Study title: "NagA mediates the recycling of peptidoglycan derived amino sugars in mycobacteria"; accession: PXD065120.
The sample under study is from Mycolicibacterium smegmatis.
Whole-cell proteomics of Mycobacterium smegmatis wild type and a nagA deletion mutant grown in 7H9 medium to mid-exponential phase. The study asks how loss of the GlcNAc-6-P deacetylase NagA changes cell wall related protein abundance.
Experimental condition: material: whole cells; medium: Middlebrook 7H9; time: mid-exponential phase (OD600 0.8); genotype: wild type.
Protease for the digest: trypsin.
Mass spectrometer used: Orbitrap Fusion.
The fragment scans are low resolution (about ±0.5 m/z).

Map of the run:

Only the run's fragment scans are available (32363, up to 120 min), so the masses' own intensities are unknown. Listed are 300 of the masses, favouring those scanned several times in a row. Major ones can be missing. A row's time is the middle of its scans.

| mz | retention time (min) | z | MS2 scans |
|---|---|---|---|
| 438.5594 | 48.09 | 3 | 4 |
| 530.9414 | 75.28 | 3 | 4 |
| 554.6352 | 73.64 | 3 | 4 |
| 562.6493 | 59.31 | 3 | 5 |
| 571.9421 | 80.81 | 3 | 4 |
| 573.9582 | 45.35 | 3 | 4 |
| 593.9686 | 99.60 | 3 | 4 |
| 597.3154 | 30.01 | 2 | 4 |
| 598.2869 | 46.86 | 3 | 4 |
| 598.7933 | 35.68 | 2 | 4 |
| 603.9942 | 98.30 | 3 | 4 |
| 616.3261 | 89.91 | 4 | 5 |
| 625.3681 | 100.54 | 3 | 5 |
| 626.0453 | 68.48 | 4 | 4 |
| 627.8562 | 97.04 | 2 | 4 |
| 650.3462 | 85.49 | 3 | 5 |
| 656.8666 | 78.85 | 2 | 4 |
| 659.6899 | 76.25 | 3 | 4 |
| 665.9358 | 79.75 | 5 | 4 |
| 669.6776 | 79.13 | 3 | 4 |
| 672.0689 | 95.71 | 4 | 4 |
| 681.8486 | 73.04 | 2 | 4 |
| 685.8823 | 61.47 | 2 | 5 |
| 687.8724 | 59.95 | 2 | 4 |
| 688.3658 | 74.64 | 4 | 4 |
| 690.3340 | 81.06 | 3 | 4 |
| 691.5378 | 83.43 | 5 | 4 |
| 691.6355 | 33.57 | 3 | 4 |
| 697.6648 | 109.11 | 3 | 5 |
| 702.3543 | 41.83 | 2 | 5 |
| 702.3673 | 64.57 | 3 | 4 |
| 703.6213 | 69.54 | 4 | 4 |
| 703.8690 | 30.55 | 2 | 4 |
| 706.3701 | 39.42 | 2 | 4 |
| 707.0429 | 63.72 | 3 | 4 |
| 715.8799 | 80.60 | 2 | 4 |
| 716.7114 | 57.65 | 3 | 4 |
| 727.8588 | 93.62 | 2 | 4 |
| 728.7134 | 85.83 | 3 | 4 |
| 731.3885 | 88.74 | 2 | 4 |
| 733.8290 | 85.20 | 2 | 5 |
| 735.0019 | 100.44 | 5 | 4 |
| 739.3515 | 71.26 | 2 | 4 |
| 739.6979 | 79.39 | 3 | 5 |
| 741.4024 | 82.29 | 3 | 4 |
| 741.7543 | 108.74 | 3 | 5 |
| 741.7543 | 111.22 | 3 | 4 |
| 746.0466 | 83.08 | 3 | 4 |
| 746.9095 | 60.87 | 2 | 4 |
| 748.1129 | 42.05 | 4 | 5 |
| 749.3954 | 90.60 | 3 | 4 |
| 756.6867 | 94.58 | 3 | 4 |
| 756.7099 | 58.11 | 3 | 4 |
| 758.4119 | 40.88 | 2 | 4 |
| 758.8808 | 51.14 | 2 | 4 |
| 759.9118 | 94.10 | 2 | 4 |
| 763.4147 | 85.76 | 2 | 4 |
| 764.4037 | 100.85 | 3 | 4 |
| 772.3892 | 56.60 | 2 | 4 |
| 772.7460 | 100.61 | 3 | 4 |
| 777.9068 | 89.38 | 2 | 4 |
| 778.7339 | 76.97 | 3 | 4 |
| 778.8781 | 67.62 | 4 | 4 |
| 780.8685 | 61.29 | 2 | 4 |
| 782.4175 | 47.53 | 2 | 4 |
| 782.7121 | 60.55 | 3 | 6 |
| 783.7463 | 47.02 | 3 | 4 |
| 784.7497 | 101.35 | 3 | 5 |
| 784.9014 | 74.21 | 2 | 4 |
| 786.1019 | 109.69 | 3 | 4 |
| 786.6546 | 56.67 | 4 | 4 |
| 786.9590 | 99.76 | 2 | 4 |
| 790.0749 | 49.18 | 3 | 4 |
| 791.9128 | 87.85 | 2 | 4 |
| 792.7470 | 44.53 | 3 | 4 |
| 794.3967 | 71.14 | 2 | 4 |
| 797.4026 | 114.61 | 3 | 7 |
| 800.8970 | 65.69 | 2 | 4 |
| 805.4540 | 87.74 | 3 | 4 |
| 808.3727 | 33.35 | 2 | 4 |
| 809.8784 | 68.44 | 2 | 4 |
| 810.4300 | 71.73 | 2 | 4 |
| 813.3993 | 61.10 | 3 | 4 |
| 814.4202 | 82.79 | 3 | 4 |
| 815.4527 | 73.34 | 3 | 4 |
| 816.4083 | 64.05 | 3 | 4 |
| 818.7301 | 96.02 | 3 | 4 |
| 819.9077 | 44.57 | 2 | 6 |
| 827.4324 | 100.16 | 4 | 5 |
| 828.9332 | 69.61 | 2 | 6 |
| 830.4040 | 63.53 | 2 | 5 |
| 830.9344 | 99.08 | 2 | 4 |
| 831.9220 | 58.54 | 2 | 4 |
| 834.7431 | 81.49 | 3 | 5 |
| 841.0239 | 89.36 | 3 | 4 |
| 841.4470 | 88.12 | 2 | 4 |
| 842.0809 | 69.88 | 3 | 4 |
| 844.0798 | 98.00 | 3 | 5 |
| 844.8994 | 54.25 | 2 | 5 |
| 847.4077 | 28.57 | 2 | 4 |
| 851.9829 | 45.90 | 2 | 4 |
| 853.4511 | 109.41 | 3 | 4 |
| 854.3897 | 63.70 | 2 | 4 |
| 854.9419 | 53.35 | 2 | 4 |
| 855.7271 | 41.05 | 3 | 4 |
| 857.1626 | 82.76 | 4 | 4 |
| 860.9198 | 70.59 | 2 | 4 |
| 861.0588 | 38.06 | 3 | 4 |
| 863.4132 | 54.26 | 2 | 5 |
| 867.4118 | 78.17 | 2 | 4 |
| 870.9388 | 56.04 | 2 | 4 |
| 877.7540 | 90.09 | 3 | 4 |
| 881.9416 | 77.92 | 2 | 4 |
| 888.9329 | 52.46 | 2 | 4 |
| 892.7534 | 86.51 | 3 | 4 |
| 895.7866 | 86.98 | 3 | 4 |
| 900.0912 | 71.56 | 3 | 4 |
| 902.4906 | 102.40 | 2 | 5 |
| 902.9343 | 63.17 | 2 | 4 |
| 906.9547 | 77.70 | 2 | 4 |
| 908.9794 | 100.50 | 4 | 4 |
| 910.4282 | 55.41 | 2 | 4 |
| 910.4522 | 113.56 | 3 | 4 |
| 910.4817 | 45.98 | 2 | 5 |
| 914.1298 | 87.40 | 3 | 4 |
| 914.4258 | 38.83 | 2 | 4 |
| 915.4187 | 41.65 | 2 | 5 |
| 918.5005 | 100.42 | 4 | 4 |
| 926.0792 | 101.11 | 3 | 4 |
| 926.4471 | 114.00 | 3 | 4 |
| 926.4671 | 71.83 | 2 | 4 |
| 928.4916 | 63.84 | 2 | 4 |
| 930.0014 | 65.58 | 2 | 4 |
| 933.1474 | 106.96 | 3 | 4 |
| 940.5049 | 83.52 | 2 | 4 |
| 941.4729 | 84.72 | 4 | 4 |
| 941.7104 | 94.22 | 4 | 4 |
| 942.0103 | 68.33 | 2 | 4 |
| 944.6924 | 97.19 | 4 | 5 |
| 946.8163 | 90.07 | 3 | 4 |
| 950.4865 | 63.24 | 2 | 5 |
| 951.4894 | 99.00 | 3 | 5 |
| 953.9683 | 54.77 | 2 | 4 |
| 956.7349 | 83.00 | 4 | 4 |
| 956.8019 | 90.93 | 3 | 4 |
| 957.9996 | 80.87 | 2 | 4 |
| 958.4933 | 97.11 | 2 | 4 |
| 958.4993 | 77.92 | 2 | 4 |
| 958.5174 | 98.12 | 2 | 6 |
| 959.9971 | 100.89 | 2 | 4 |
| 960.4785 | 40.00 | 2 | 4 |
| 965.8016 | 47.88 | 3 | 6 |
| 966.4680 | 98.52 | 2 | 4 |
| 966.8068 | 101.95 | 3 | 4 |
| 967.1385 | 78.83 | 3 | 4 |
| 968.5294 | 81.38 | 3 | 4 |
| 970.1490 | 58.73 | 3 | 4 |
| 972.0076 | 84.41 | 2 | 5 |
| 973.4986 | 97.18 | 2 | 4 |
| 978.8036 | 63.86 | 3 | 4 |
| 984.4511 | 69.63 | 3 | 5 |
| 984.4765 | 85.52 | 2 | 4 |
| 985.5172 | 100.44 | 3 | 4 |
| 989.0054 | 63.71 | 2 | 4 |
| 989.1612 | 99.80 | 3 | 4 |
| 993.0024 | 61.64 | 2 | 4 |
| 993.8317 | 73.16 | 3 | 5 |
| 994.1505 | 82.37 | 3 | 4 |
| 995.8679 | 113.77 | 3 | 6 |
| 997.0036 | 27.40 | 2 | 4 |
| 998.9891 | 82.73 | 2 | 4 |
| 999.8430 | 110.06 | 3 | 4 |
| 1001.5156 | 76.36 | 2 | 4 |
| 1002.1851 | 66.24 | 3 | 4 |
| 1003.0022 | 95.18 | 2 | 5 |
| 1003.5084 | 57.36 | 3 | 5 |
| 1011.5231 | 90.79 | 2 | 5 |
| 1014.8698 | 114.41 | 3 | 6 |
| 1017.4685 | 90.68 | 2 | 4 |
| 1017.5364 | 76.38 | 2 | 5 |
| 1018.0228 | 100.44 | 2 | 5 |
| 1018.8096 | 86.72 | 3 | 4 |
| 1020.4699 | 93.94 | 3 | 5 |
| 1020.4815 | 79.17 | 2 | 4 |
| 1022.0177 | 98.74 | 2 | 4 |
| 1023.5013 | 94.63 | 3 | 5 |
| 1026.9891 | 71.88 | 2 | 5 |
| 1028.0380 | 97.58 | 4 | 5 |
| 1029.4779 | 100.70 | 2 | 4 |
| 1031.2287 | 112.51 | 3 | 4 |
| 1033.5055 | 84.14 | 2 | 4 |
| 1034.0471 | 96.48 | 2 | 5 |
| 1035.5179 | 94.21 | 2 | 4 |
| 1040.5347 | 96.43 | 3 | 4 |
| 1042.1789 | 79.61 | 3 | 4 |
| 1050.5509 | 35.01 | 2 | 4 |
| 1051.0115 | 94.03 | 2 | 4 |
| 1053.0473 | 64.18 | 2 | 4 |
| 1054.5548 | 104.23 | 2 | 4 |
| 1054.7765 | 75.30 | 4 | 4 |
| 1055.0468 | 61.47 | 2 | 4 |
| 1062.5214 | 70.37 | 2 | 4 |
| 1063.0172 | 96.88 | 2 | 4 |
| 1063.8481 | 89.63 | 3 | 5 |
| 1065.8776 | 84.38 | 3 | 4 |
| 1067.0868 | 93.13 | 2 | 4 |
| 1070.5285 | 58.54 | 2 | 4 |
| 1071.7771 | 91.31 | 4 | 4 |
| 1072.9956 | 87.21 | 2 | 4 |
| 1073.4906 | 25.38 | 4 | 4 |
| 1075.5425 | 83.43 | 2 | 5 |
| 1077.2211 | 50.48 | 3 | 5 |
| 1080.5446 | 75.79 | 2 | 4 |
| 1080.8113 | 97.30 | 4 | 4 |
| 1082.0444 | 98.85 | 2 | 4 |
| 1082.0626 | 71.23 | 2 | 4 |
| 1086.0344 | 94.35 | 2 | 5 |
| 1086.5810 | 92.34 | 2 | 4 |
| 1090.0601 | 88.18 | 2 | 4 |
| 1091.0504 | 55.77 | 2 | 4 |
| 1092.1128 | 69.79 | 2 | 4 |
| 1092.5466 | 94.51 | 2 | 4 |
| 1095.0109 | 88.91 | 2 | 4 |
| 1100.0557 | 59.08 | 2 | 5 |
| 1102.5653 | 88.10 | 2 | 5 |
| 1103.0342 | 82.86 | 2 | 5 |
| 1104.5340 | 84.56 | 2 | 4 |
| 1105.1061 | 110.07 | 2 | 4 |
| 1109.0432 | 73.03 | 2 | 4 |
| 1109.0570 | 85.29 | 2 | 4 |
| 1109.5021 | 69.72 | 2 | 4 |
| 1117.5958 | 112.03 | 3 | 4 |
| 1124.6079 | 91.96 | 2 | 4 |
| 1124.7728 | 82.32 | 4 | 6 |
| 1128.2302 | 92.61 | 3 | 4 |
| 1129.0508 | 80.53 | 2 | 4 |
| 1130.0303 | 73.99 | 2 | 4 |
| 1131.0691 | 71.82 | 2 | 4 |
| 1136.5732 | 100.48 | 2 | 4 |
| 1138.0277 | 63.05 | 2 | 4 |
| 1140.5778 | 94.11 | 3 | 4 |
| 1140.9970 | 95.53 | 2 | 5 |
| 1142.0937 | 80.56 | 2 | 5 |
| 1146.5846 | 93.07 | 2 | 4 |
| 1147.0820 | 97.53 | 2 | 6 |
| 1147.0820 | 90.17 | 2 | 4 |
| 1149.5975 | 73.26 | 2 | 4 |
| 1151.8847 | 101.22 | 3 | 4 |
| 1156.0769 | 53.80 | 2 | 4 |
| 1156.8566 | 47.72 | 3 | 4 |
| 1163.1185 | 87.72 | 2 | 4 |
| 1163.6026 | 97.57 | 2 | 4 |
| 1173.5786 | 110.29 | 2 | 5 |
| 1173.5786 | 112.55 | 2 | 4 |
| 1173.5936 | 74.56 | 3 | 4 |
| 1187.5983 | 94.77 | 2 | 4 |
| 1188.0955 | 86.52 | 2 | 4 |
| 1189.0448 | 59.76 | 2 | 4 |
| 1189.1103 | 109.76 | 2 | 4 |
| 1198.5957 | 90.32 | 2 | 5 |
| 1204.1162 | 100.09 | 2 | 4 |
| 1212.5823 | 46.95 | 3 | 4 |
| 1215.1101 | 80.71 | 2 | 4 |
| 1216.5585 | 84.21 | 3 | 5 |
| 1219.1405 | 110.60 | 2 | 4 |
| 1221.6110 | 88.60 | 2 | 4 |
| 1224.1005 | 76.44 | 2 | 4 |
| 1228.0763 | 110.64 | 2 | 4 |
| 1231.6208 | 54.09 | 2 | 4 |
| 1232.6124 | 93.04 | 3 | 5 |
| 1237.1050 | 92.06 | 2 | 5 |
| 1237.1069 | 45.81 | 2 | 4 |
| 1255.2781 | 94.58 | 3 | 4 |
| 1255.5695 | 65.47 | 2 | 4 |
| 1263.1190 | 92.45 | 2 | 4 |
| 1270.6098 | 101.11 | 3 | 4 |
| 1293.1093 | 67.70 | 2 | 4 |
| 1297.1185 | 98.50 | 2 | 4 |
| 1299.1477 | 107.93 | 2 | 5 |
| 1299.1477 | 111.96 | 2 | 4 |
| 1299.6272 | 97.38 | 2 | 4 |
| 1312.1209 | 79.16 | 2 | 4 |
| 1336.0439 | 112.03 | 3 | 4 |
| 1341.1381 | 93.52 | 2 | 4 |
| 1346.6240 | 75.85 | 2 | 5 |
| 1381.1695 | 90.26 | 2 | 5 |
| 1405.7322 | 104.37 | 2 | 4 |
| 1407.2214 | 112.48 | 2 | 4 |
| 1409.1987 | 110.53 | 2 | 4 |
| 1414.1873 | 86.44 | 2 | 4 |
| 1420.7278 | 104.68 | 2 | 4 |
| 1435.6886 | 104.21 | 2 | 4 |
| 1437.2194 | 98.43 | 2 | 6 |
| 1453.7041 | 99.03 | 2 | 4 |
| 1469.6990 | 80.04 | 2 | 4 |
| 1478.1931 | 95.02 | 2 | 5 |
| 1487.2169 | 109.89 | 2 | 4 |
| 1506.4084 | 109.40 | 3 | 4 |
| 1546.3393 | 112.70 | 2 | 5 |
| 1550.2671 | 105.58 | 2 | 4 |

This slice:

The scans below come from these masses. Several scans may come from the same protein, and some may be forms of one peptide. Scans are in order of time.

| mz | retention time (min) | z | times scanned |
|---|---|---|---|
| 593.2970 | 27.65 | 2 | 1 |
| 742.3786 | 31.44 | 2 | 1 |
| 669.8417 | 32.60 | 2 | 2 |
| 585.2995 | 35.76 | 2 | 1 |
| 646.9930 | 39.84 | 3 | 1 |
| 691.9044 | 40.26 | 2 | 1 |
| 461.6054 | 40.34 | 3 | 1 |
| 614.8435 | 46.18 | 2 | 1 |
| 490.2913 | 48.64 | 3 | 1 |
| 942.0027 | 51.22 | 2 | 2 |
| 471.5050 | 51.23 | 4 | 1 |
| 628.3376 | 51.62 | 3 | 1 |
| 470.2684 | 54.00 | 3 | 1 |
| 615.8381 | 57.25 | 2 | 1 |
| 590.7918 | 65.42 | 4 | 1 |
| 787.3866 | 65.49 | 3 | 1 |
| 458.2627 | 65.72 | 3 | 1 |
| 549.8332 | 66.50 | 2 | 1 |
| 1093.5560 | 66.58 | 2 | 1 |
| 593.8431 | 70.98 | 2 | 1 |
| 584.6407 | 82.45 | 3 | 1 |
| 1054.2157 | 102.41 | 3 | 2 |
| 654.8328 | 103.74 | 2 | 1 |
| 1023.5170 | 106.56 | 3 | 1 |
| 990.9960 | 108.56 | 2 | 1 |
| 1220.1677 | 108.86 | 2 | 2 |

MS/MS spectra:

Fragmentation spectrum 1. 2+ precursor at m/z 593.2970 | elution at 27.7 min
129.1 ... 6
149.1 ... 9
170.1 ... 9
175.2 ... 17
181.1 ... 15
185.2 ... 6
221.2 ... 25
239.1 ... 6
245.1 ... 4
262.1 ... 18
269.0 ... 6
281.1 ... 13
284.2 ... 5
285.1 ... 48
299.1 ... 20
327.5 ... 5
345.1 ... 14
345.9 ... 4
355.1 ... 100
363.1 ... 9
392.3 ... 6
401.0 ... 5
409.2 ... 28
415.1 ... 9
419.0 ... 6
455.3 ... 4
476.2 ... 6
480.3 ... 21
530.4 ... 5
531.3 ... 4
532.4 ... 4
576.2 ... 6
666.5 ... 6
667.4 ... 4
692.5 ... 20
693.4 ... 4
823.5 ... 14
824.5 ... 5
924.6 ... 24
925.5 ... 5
Ion assignments: 175.2 (y1) | 409.2 (y3) | 480.3 (y4) | 692.5 (y6) | 823.5 (y7) | 924.6 (y8) | 262.1 (b2) | 363.1 (b3) | 392.3 (y3-NH3) | 245.1 (b2-NH3) | 345.1 (b3-H2O) | 476.2 (b4-H2O) | 576.2 (b5-NH3) | 693.4 (y6 isotope) | 824.5 (y7 isotope) | 925.5 (y8 isotope)
Peptide call: NM(+15.99)TMVLAPHR [99%]

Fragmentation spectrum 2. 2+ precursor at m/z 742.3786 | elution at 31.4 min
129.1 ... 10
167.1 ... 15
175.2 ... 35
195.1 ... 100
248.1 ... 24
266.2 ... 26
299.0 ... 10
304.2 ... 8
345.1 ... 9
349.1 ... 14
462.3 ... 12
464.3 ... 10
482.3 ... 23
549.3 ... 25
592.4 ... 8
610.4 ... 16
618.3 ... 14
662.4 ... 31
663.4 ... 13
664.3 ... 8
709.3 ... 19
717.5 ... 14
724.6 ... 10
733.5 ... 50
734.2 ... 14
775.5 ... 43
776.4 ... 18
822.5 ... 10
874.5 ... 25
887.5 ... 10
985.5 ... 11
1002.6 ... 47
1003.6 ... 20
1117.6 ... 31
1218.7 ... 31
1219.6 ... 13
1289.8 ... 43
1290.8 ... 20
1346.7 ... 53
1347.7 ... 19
Ion assignments: 175.2 (y1) | 304.2 (y2) | 462.3 (y4) | 549.3 (y5) | 662.4 (y6) | 775.5 (y7) | 874.5 (y8) | 1002.6 (y9) | 1117.6 (y10) | 1218.7 (y11) | 1289.8 (y12) | 1346.7 (y13) | 195.1 (b2) | 266.2 (b3) | 482.3 (b5) | 610.4 (b6) | 709.3 (b7) | 822.5 (b8) | 985.5 (y9-NH3) | 248.1 (b3-H2O) | 349.1 (b4-H2O) | 464.3 (b5-H2O) | 592.4 (b6-H2O) | 167.1 (a2) | 733.5 (prec-H2O++) | 734.2 (prec-NH3++) | 663.4 (y6 isotope) | 776.4 (y7 isotope) | 1003.6 (y9 isotope) | 1219.6 (y11 isotope) | 1290.8 (y12 isotope) | 1347.7 (y13 isotope)
Peptide call: HGATDQVLLSGTER [99%]

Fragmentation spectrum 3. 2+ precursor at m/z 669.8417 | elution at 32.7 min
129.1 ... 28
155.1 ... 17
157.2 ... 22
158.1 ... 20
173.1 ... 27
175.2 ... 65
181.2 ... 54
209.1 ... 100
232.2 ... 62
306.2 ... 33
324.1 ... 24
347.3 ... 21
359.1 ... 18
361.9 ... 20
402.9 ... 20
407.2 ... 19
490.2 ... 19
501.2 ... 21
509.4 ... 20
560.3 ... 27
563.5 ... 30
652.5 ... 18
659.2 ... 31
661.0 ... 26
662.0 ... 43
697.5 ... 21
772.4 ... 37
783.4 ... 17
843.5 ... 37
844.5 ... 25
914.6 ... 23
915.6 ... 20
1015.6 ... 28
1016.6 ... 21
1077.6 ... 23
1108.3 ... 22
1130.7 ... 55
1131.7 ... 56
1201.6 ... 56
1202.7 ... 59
Ion assignments: 175.2 (y1) | 347.3 (y3) | 560.3 (y6) | 659.2 (y7) | 772.4 (y8) | 843.5 (y9) | 914.6 (y10) | 1015.6 (y11) | 1130.7 (y12) | 1201.6 (y13) | 209.1 (b2) | 324.1 (b3) | 157.2 (y1-H2O) | 306.2 (b3-H2O) | 407.2 (b4-H2O) | 181.2 (a2) | 661.0 (prec-H2O++) | 844.5 (y9 isotope) | 1016.6 (y11 isotope)
Peptide call: HADTAALVAAAGDR [99%]

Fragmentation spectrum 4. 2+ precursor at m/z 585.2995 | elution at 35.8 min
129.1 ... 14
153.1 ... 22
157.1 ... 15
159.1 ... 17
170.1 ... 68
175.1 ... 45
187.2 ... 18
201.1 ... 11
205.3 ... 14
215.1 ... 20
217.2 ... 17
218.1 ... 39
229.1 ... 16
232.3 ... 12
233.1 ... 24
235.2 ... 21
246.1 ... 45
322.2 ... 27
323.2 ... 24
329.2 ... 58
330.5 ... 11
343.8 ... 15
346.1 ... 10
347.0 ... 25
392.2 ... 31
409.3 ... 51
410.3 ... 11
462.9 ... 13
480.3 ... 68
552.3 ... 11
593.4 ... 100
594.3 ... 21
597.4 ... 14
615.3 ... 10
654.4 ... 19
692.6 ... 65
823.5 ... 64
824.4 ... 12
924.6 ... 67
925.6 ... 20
Compared with scan 1, this peptide measures about 16.00 Da lighter. Shared peaks include scan 1's y1, y3, y4, y6, y7 and y8. Moved by the same mass: scan 1's b2 to 246.1.
Ion assignments: 175.1 (y1) | 409.3 (y3) | 480.3 (y4) | 593.4 (y5) | 692.6 (y6) | 823.5 (y7) | 924.6 (y8) | 462.9 (y8++) | 246.1 (b2) | 157.1 (y1-H2O) | 229.1 (b2-NH3) | 329.2 (b3-H2O) | 218.1 (a2) | 347.0 (y6++ or b3) | 410.3 (y3 isotope) | 594.3 (y5 isotope) | 824.4 (y7 isotope) | 925.6 (y8 isotope)
Peptide call: NMTMVLAPHR [99%]

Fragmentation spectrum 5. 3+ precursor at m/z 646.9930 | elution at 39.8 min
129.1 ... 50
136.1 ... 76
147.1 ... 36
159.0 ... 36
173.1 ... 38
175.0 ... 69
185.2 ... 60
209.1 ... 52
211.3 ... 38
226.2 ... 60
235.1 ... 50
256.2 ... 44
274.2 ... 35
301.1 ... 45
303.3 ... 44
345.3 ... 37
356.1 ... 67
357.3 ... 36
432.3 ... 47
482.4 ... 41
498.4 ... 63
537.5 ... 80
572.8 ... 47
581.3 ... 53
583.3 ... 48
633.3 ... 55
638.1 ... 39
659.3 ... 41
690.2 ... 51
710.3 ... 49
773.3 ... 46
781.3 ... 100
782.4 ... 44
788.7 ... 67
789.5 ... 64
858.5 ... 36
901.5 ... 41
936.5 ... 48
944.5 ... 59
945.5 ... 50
Ion assignments: 175.0 (y1) | 482.4 (y3) | 581.3 (y4) | 710.3 (y5) | 781.3 (y6) | 944.5 (y7) | 788.7 (y13++) | 226.2 (b2) | 858.5 (b8) | 498.4 (b9++) | 136.1 (imm. Y) | 782.4 (y6 isotope)
Peptide call: KPHPLAVDHYAEVFC(+57.02)R [99%]

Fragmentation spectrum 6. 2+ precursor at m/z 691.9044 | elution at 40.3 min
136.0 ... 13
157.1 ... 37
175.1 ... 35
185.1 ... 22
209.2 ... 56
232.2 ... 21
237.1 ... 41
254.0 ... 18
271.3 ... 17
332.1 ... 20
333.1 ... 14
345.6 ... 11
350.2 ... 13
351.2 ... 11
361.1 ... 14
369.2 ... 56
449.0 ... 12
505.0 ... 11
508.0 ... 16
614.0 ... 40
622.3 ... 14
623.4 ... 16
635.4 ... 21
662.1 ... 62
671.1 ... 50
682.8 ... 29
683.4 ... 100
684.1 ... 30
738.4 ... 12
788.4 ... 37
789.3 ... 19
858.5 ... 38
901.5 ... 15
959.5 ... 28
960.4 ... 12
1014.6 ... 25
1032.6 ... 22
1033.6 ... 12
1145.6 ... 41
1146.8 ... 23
Ion assignments: 175.1 (y1) | 858.5 (y8) | 1014.6 (y9) | 508.0 (y9++) | 614.0 (y11++) | 254.0 (b2) | 369.2 (b3) | 622.3 (b5) | 157.1 (y1-H2O) | 237.1 (b2-NH3) | 682.8 (prec-H2O++)
Peptide call: RPDRPGVGFLLR [99%]

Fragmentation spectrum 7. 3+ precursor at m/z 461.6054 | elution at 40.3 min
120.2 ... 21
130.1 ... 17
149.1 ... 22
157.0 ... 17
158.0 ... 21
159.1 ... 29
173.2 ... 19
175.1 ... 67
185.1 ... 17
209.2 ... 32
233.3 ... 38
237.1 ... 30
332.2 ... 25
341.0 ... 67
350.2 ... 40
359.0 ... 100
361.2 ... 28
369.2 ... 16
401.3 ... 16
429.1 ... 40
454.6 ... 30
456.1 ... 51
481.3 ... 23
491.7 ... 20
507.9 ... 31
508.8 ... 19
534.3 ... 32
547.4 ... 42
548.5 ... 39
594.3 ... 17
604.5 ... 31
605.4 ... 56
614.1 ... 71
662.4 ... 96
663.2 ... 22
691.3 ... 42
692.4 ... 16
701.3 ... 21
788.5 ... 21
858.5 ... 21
The same neutral mass as scan 6, at another charge and at about the same time. The peaks in common include that scan's b3, y1, y8, y9++ and y11++.
Ion assignments: 175.1 (y1) | 401.3 (y3) | 605.4 (y5) | 858.5 (y8) | 507.9 (y9++) | 614.1 (y11++) | 369.2 (b3) | 185.1 (b3++) | 491.7 (b9++) | 237.1 (b2-NH3) | 594.3 (a5) | 120.2 (imm. F)
Peptide call: RPDRPGVGFLLR [99%]

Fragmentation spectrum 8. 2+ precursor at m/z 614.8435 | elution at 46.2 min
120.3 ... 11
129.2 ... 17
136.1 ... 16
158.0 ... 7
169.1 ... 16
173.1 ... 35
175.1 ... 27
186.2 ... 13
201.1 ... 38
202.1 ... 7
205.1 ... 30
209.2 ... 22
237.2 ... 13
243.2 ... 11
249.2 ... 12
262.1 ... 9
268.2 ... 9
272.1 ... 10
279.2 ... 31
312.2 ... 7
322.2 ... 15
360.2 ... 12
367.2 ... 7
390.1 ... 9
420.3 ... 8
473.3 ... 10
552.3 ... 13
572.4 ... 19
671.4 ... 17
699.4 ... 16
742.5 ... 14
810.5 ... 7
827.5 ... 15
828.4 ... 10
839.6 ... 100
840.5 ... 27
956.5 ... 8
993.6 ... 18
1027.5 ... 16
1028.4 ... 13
Ion assignments: 175.1 (y1) | 360.2 (y3) | 473.3 (y4) | 572.4 (y5) | 671.4 (y6) | 742.5 (y7) | 839.6 (y8) | 420.3 (y8++) | 205.1 (b2) | 262.1 (b3) | 390.1 (b4) | 158.0 (y1-NH3) | 840.5 (y8 isotope)
Peptide call: FGGQPAVVLGQR [99%]

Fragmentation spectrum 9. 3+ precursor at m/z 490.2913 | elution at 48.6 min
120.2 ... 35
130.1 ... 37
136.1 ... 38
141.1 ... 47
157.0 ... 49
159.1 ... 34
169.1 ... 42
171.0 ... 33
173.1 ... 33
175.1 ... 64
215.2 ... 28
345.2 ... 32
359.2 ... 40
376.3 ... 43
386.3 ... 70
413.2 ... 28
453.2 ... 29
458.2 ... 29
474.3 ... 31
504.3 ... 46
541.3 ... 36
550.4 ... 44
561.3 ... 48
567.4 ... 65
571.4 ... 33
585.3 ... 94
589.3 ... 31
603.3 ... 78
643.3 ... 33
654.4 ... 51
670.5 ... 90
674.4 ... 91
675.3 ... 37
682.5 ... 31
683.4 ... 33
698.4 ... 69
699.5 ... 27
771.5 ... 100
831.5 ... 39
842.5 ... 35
Ion assignments: 175.1 (y1) | 376.3 (y3) | 504.3 (y4) | 603.3 (y5) | 674.4 (y6) | 771.5 (y7) | 386.3 (y7++) | 585.3 (b5) | 698.4 (b6) | 675.3 (y6 isotope) | 699.5 (b6 isotope)
Peptide call: RITLTLPAVQNSR [99%]

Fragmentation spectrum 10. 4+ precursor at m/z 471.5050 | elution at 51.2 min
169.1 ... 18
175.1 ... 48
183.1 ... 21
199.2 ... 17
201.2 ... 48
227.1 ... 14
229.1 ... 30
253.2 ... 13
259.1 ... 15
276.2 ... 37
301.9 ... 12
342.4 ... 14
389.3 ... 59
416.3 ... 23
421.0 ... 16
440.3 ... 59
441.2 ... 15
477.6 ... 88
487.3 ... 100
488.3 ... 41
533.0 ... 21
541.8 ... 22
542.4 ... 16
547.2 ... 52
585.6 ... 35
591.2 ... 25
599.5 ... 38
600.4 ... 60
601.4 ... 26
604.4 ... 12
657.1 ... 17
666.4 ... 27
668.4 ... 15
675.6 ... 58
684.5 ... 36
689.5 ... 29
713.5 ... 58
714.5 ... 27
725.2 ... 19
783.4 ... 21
Ion assignments: 175.1 (y1) | 276.2 (y2) | 389.3 (y3) | 488.3 (y4) | 684.5 (y6) | 421.0 (y7++) | 477.6 (y8++) | 541.8 (y9++) | 599.5 (y10++) | 657.1 (y11++) | 713.5 (y12++) | 547.2 (y14+++) | 585.6 (y15+++) | 600.4 (b10++) | 259.1 (y2-NH3) | 666.4 (y6-H2O) | 533.0 (y9-H2O++) | 227.1 (b2-H2O) | 668.4 (b6-H2O) | 689.5 (b12-H2O++)
Peptide call: EDGRLDDELRPVVITR [99%]

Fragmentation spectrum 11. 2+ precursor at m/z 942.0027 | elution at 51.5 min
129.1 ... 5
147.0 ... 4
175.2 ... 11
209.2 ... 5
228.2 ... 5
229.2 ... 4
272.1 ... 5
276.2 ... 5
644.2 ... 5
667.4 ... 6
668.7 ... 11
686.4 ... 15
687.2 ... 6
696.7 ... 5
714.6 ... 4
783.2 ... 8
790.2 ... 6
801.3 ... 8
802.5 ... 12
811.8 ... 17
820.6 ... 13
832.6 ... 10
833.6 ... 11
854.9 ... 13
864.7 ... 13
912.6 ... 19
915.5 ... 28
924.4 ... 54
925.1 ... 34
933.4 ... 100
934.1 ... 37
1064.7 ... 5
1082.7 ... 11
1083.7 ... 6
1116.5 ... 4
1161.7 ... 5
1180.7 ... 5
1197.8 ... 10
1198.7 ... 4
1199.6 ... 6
Ion assignments: 175.2 (y1) | 276.2 (y2) | 1082.7 (y9) | 1197.8 (y10) | 686.4 (b6) | 801.3 (b7) | 1199.6 (b10) | 854.9 (b15++) | 667.4 (y6-NH3) | 1064.7 (y9-H2O) | 1180.7 (y10-NH3) | 228.2 (b2-NH3) | 933.4 (prec-H2O++) | 687.2 (b6 isotope) | 1083.7 (y9 isotope) | 1198.7 (y10 isotope)
Peptide call: EDGRLDDELRPVVITR [90%]

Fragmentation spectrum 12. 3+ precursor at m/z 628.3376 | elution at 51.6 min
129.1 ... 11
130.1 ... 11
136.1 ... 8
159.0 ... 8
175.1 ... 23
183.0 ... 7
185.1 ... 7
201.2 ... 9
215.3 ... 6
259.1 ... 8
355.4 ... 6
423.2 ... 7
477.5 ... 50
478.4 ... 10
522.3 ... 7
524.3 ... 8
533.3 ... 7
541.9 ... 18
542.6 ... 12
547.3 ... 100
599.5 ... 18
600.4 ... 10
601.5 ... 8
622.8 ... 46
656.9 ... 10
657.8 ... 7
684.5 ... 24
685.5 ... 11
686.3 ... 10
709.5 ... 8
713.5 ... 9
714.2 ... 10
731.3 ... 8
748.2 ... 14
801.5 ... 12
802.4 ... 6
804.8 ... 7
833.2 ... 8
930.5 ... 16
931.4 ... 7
Same neutral mass as scan 10, in a different charge state and at about the same time. The peaks in common include scan 10's y1, y6, y8++, y9++, y10++, y11++, y12++ and y14+++.
Ion assignments: 175.1 (y1) | 684.5 (y6) | 477.5 (y8++) | 541.9 (y9++) | 599.5 (y10++) | 656.9 (y11++) | 713.5 (y12++) | 547.3 (y14+++) | 801.5 (b7) | 930.5 (b8) | 522.3 (b9++) | 748.2 (b13++) | 804.8 (b14++) | 259.1 (y2-NH3) | 622.8 (prec-H2O+++) | 685.5 (y6 isotope) | 802.4 (b7 isotope) | 931.4 (b8 isotope)
Peptide call: EDGRLDDELRPVVITR [99%]

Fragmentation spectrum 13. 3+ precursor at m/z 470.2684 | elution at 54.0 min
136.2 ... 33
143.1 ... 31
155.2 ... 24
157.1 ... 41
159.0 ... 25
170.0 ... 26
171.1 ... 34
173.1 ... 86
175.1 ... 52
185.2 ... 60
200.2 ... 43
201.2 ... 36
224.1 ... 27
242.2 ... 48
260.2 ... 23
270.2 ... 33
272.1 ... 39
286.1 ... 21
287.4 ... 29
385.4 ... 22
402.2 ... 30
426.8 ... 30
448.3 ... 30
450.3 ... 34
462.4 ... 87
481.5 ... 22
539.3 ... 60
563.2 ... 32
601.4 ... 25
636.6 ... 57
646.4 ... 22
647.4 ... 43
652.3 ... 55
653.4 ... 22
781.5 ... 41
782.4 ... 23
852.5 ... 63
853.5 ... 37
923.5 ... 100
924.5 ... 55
Ion assignments: 175.1 (y1) | 402.2 (y3) | 539.3 (y4) | 652.3 (y5) | 781.5 (y6) | 852.5 (y7) | 426.8 (y7++) | 923.5 (y8) | 462.4 (y8++) | 157.1 (y1-H2O) | 173.1 (a2) | 653.4 (y5 isotope) | 782.4 (y6 isotope) | 853.5 (y7 isotope) | 924.5 (y8 isotope)
Peptide call: LSTAIAAELHNLR [99%]

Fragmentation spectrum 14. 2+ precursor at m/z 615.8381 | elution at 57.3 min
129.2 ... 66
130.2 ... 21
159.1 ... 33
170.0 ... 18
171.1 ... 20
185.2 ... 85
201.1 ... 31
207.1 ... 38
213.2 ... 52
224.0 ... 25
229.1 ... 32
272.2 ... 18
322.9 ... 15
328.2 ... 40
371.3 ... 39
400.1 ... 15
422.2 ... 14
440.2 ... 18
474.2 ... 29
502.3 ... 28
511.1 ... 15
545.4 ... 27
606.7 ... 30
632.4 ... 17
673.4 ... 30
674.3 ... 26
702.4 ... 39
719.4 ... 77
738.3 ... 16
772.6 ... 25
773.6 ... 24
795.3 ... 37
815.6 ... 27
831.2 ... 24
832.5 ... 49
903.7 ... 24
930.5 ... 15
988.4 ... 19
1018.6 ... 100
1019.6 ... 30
Ion assignments: 474.2 (y4) | 545.4 (y5) | 632.4 (y6) | 719.4 (y7) | 832.5 (y8) | 903.7 (y9) | 1018.6 (y10) | 213.2 (b2) | 328.2 (b3) | 702.4 (y7-NH3) | 815.6 (y8-NH3) | 185.2 (a2) | 371.3 (a4) | 606.7 (prec-H2O++) | 1019.6 (y10 isotope)
Peptide call: LVDAISSAIGER [99%]

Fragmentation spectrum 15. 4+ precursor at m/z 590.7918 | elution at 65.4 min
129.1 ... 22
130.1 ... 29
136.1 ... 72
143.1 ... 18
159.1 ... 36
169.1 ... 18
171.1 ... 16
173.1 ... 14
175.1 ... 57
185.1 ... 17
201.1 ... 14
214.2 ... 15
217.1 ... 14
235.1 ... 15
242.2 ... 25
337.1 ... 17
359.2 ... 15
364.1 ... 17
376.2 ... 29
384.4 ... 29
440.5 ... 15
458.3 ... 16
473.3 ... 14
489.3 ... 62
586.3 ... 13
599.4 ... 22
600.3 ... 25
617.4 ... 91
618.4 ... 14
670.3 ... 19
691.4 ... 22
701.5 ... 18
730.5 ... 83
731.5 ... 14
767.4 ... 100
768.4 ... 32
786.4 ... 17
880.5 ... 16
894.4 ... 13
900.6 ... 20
Ion assignments: 175.1 (y1) | 214.2 (y3++) | 599.4 (y5) | 670.3 (y6) | 767.4 (y7) | 384.4 (y7++) | 880.5 (y8) | 701.5 (b7) | 169.1 (b2-NH3) | 786.4 (a8) | 458.3 (b5 or b9++) | 586.3 (prec-H2O++++) | 136.1 (imm. Y) | 159.1 (imm. W) | 768.4 (y7 isotope)
Peptide call: KGSGQGWLTAEYAMLPAATHDR [90%]

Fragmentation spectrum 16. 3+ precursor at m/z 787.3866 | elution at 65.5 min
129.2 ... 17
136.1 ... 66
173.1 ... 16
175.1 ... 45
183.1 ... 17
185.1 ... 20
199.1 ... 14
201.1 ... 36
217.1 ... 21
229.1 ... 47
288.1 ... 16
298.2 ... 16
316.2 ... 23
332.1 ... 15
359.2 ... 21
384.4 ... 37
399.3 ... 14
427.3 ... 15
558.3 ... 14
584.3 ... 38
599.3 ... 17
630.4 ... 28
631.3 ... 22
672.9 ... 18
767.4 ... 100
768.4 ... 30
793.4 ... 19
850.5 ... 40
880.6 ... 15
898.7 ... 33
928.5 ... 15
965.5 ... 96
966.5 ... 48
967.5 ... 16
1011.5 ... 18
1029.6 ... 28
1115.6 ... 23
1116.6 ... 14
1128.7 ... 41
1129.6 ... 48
Same neutral mass as scan 15, in a different charge state and at about the same time. The peaks in common include that scan's y1, y5, y7, y7++ and y8.
Ion assignments: 175.1 (y1) | 427.3 (y3) | 599.3 (y5) | 767.4 (y7) | 384.4 (y7++) | 880.6 (y8) | 1011.5 (y9) | 1115.6 (b11) | 558.3 (b11++) | 136.1 (imm. Y) | 768.4 (y7 isotope)
Peptide call: KGSGQGWLTAEYAMLPAATHDR [90%]

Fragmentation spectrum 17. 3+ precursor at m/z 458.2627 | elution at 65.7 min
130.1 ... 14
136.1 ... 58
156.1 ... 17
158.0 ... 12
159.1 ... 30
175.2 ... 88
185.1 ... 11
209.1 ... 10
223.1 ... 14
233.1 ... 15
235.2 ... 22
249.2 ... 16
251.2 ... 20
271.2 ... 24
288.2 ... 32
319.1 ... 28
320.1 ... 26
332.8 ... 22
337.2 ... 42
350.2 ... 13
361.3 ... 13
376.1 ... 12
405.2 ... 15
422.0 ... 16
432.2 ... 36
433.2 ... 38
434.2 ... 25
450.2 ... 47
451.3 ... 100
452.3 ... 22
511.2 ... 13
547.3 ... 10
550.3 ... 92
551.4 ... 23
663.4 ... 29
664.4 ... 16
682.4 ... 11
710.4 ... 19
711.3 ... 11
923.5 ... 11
Ion assignments: 175.2 (y1) | 288.2 (y2) | 451.3 (y3) | 550.3 (y4) | 663.4 (y5) | 923.5 (y7) | 337.2 (b3) | 450.2 (b4) | 547.3 (b5) | 710.4 (b6) | 271.2 (y2-NH3) | 319.1 (b3-H2O) | 432.2 (b4-H2O) | 433.2 (y3-H2O or b4-NH3) | 136.1 (imm. Y) | 452.3 (y3 isotope) | 551.4 (y4 isotope) | 664.4 (y5 isotope) | 711.3 (b6 isotope)
Peptide call: QAHLPYLVYLR [99%]

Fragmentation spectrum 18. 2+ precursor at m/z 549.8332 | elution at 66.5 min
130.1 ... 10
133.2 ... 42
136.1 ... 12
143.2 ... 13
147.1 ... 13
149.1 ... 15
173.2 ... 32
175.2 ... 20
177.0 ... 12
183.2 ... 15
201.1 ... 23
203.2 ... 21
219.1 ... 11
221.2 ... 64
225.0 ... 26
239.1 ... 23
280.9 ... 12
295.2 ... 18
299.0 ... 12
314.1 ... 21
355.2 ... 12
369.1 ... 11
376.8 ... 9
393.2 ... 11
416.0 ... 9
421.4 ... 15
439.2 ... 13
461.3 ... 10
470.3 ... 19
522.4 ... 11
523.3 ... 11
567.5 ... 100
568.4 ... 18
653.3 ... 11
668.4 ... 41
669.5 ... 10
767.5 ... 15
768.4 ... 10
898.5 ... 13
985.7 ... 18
Ion assignments: 147.1 (y1) | 470.3 (y4) | 567.5 (y5) | 668.4 (y6) | 767.5 (y7) | 898.5 (y8) | 985.7 (y9) | 201.1 (b2) | 130.1 (y1-NH3) | 355.2 (y3-H2O) | 183.2 (b2-H2O) | 314.1 (b3-H2O) | 173.2 (a2) | 568.4 (y5 isotope) | 669.5 (y6 isotope)
Peptide call: ISMVTPPLIK [99%]

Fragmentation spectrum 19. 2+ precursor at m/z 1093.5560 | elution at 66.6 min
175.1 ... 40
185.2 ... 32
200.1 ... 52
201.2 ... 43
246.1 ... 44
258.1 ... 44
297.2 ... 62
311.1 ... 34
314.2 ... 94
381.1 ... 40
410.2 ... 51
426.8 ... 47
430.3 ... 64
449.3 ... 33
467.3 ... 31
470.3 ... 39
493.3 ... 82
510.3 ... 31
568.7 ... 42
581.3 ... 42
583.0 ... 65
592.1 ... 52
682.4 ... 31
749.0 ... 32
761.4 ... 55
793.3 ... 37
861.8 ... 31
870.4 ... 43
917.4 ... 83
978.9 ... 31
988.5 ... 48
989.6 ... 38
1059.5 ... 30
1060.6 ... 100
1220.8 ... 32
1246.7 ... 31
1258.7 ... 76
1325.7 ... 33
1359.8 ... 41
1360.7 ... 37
Ion assignments: 175.1 (y1) | 246.1 (y2) | 430.3 (y4) | 761.4 (y7) | 917.4 (y9) | 988.5 (y10) | 1059.5 (y11) | 1258.7 (y13) | 1359.8 (y14) | 200.1 (b2) | 314.2 (b3) | 297.2 (b3-NH3) | 410.2 (b4-NH3) | 510.3 (b5-H2O) | 989.6 (y10 isotope) | 1360.7 (y14 isotope)
Peptide call: QANLTVAETAQAAGVSEDAIAR [99%]

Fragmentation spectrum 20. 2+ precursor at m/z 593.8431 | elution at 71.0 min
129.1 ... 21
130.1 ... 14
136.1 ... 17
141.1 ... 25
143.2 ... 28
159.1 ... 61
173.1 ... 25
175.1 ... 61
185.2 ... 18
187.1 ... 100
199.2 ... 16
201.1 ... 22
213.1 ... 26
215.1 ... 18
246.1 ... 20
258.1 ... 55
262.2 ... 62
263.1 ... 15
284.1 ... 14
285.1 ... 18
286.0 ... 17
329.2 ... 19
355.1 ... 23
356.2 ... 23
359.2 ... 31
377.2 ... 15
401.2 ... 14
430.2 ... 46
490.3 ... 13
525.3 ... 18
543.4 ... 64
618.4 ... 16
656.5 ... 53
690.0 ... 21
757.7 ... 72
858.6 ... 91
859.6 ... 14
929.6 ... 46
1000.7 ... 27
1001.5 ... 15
Ion assignments: 175.1 (y1) | 246.1 (y2) | 359.2 (y3) | 543.4 (y5) | 656.5 (y6) | 757.7 (y7) | 858.6 (y8) | 929.6 (y9) | 1000.7 (y10) | 187.1 (b2) | 258.1 (b3) | 329.2 (b4) | 430.2 (b5) | 525.3 (y5-H2O) | 159.1 (a2) | 859.6 (y8 isotope) | 1001.5 (y10 isotope)
Peptide call: GEAATTLLALAR [99%]

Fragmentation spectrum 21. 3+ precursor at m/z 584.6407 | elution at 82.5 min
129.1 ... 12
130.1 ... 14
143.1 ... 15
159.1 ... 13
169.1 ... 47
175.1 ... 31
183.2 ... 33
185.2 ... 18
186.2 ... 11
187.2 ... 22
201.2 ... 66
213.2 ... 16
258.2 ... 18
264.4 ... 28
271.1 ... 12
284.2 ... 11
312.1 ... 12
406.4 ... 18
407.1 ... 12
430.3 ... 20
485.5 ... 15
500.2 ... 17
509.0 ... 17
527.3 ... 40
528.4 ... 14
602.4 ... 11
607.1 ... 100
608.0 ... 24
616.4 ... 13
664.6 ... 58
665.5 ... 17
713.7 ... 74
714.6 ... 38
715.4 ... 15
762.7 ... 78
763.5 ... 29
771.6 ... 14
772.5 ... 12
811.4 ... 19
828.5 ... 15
Ion assignments: 175.1 (y1) | 430.3 (y4) | 527.3 (y5) | 264.4 (y5++) | 828.5 (y7) | 607.1 (y10++) | 664.6 (y11++) | 762.7 (y13++) | 201.2 (a2) | 713.7 (y12++ or y6) | 159.1 (imm. W) | 528.4 (y5 isotope)
Peptide call: EVPVDLRDDWPAALR [99%]

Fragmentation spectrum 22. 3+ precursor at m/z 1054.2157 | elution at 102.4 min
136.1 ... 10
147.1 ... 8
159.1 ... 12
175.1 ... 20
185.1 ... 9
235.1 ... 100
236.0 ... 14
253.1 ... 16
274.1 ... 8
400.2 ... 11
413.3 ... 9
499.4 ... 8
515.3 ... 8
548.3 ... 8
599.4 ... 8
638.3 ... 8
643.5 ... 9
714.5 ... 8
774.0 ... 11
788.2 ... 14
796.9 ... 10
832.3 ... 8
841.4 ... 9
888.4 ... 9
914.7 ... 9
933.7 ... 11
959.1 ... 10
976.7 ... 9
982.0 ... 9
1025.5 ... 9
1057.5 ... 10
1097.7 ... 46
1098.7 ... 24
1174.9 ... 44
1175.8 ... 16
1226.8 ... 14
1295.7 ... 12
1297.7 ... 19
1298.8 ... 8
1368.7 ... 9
Ion assignments: 175.1 (y1) | 1097.7 (y11) | 1226.8 (y12) | 1297.7 (y13) | 1368.7 (y14) | 982.0 (y20++) | 235.1 (b2) | 643.5 (b13++) | 796.9 (b16++) | 959.1 (b20-H2O++) | 888.4 (b18-H2O++ or b18-NH3++) | 159.1 (imm. W) | 1098.7 (y11 isotope) | 1298.8 (y13 isotope)
Peptide call: HPTTGGVFASWGSLGHVTAAEPGALIGFLGPR [90%]

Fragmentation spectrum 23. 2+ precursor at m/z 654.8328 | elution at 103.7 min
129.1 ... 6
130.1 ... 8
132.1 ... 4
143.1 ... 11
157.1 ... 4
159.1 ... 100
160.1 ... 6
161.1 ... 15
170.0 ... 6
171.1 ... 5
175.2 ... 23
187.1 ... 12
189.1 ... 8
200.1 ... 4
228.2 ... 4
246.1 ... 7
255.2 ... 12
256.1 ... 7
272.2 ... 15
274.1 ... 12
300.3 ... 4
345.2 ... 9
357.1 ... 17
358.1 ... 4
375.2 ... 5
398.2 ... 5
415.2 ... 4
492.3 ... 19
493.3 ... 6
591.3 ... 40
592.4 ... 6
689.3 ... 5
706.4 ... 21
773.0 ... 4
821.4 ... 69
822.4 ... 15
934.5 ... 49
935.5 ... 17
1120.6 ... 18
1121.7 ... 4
Ion assignments: 175.2 (y1) | 274.1 (y2) | 345.2 (y3) | 492.3 (y4) | 591.3 (y5) | 706.4 (y6) | 821.4 (y7) | 934.5 (y8) | 1120.6 (y9) | 189.1 (b2) | 375.2 (b3) | 157.1 (y1-H2O) | 689.3 (y6-NH3) | 357.1 (b3-H2O) | 161.1 (a2) | 159.1 (imm. W) | 358.1 (b3-H2O isotope) | 493.3 (y4 isotope) | 592.4 (y5 isotope) | 822.4 (y7 isotope) | 935.5 (y8 isotope) | 1121.7 (y9 isotope)
Peptide call: TSWLDDVFAVR [99%]

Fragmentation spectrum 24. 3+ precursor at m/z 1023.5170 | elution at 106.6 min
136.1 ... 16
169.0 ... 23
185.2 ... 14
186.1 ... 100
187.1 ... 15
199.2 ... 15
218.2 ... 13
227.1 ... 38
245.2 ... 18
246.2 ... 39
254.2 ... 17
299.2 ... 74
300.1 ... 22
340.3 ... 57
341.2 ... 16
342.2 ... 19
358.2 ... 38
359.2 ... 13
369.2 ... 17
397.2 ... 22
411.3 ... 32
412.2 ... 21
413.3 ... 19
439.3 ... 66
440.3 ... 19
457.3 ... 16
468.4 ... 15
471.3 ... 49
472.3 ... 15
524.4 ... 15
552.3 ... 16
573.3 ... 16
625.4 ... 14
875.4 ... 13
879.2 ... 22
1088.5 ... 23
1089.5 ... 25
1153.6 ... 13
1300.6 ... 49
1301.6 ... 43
Ion assignments: 246.2 (y2) | 573.3 (y5) | 1088.5 (y10) | 1300.6 (y12) | 879.2 (y16++) | 186.1 (b2) | 299.2 (b3) | 169.0 (b2-NH3) | 136.1 (imm. Y) | 1301.6 (y12 isotope)
Peptide call: GQILYDAPELVIPFLVPDGAHSYPDDAR [90%]

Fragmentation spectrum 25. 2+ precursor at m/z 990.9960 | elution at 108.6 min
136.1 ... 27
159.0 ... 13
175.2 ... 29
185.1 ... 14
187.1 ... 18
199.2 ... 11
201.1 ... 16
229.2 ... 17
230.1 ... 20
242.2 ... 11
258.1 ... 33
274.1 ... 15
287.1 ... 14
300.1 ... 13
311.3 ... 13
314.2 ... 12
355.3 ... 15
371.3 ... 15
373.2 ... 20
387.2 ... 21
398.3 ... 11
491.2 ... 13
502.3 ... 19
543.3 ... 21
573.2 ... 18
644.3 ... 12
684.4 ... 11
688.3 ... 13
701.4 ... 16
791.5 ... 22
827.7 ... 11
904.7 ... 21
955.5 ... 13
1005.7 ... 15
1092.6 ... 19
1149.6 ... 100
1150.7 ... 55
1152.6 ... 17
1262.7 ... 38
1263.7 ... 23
Ion assignments: 175.2 (y1) | 274.1 (y2) | 387.2 (y3) | 502.3 (y4) | 644.3 (y6) | 791.5 (y7) | 904.7 (y8) | 1005.7 (y9) | 1092.6 (y10) | 1149.6 (y11) | 1262.7 (y12) | 229.2 (b2) | 373.2 (b4) | 355.3 (b4-H2O) | 701.4 (b6-H2O) | 201.1 (a2) | 258.1 (a3) | 159.0 (imm. W) | 1150.7 (y11 isotope) | 1263.7 (y12 isotope)
Peptide call: DIGSC(+57.02)WIGSTIFAADLVR [99%]

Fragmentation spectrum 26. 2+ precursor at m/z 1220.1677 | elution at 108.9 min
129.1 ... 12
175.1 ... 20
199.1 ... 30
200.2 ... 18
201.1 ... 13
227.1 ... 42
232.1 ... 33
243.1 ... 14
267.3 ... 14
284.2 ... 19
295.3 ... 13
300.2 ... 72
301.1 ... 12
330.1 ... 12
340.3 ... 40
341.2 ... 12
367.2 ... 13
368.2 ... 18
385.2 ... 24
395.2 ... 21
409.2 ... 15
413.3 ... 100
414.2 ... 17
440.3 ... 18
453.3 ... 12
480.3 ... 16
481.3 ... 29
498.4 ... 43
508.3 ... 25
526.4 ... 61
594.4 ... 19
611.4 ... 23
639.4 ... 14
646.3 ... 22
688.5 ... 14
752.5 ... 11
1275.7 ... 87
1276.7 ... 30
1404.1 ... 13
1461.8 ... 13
Ion assignments: 175.1 (y1) | 232.1 (y2) | 646.3 (y5) | 1275.7 (y11) | 1461.8 (y13) | 227.1 (b2) | 284.2 (b3) | 413.3 (b4) | 526.4 (b5) | 639.4 (b6) | 330.1 (y3-NH3) | 395.2 (b4-H2O) | 508.3 (b5-H2O) | 199.1 (a2) | 385.2 (a4) | 498.4 (a5) | 611.4 (a6) | 414.2 (b4 isotope) | 1276.7 (y11 isotope)
Peptide call: IIGELLPEISVPYGVNVLWDGR [90%]

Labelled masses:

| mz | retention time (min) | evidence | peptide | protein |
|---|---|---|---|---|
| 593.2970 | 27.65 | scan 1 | NM(+15.99)TMVLAPHR | infC |
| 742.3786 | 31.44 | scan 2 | HGATDQVLLSGTER | accD3 |
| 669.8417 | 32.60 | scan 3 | HADTAALVAAAGDR | pgl |
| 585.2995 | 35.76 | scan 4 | NMTMVLAPHR | infC |
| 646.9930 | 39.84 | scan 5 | KPHPLAVDHYAEVFC(+57.02)R | MSMEG_0614 |
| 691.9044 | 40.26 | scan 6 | RPDRPGVGFLLR | accD3 |
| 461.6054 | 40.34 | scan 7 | RPDRPGVGFLLR | accD3 |
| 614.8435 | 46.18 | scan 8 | FGGQPAVVLGQR | accD3 |
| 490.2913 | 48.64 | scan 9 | RITLTLPAVQNSR | pgl |
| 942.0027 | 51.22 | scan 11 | EDGRLDDELRPVVITR | rph |
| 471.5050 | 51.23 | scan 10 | EDGRLDDELRPVVITR | rph |
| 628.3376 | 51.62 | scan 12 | EDGRLDDELRPVVITR | rph |
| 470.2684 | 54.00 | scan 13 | LSTAIAAELHNLR | accD3 |
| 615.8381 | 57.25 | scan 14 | LVDAISSAIGER | pgl |
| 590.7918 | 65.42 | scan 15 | KGSGQGWLTAEYAMLPAATHDR | rph |
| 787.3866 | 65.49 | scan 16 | KGSGQGWLTAEYAMLPAATHDR | rph |
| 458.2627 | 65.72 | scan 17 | QAHLPYLVYLR | accD3 |
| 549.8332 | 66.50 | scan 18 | ISMVTPPLIK | Conserved hypothetical alanine rich protein (I7F4G7) |
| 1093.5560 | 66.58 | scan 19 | QANLTVAETAQAAGVSEDAIAR | Conserved hypothetical alanine rich protein (I7F4G7) |
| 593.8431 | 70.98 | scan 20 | GEAATTLLALAR | accD3 |
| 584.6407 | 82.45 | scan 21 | EVPVDLRDDWPAALR | MSMEG_0614 |
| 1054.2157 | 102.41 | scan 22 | HPTTGGVFASWGSLGHVTAAEPGALIGFLGPR | accD3 |
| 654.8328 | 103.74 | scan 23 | TSWLDDVFAVR | Photosystem I assembly BtpA (I7GAI3) |
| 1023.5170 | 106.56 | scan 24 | GQILYDAPELVIPFLVPDGAHSYPDDAR | fbiB |
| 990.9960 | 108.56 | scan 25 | DIGSC(+57.02)WIGSTIFAADLVR | fbiB |
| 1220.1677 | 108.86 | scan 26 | IIGELLPEISVPYGVNVLWDGR | Photosystem I assembly BtpA (I7GAI3) |

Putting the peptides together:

- Scans 2, 6, 7, 8, 13, 17, 20 and 22: 7 peptides of Carboxyltransferase subunit of acetyl-CoA carboxylase (accD3, I7G8E8). These scans cover residues 133-175, 251-300 and 457-469 of its 489 residues.
- Scans 3, 9 and 14: 3 peptides of 6-phosphogluconolactonase (pgl, A0QWX6). These scans cover residues 9-34 and 182-194 of its 244 residues.
- Scans 5 and 21: 2 peptides of Putative S-adenosyl-L-methionine-dependent methyltransferase MSMEG_0614/MSMEI_0598 (MSMEG_0614, A0QQ37). These scans cover residues 31-46 and 150-164 of its 297 residues.
- Scans 10, 11, 12, 15 and 16: 2 peptides of Ribonuclease PH (rph, A0R1W8). These scans cover residues 5-20 and 54-75 of its 259 residues.
- Scans 18 and 19: 2 peptides of Conserved hypothetical alanine rich protein (MSMEI_0053, I7F4G7). These scans cover residues 213-222 and 256-277 of its 300 residues.
- Scans 23 and 26: 2 peptides of Photosystem I assembly BtpA (MSMEI_3035, I7GAI3). These scans cover residues 2-12 and 83-104 of its 271 residues.
- Scans 24 and 25: 2 peptides of Bifunctional F420 biosynthesis protein FbiB (fbiB, A0QTG1). These scans cover residues 341-368 and 395-412 of its 454 residues.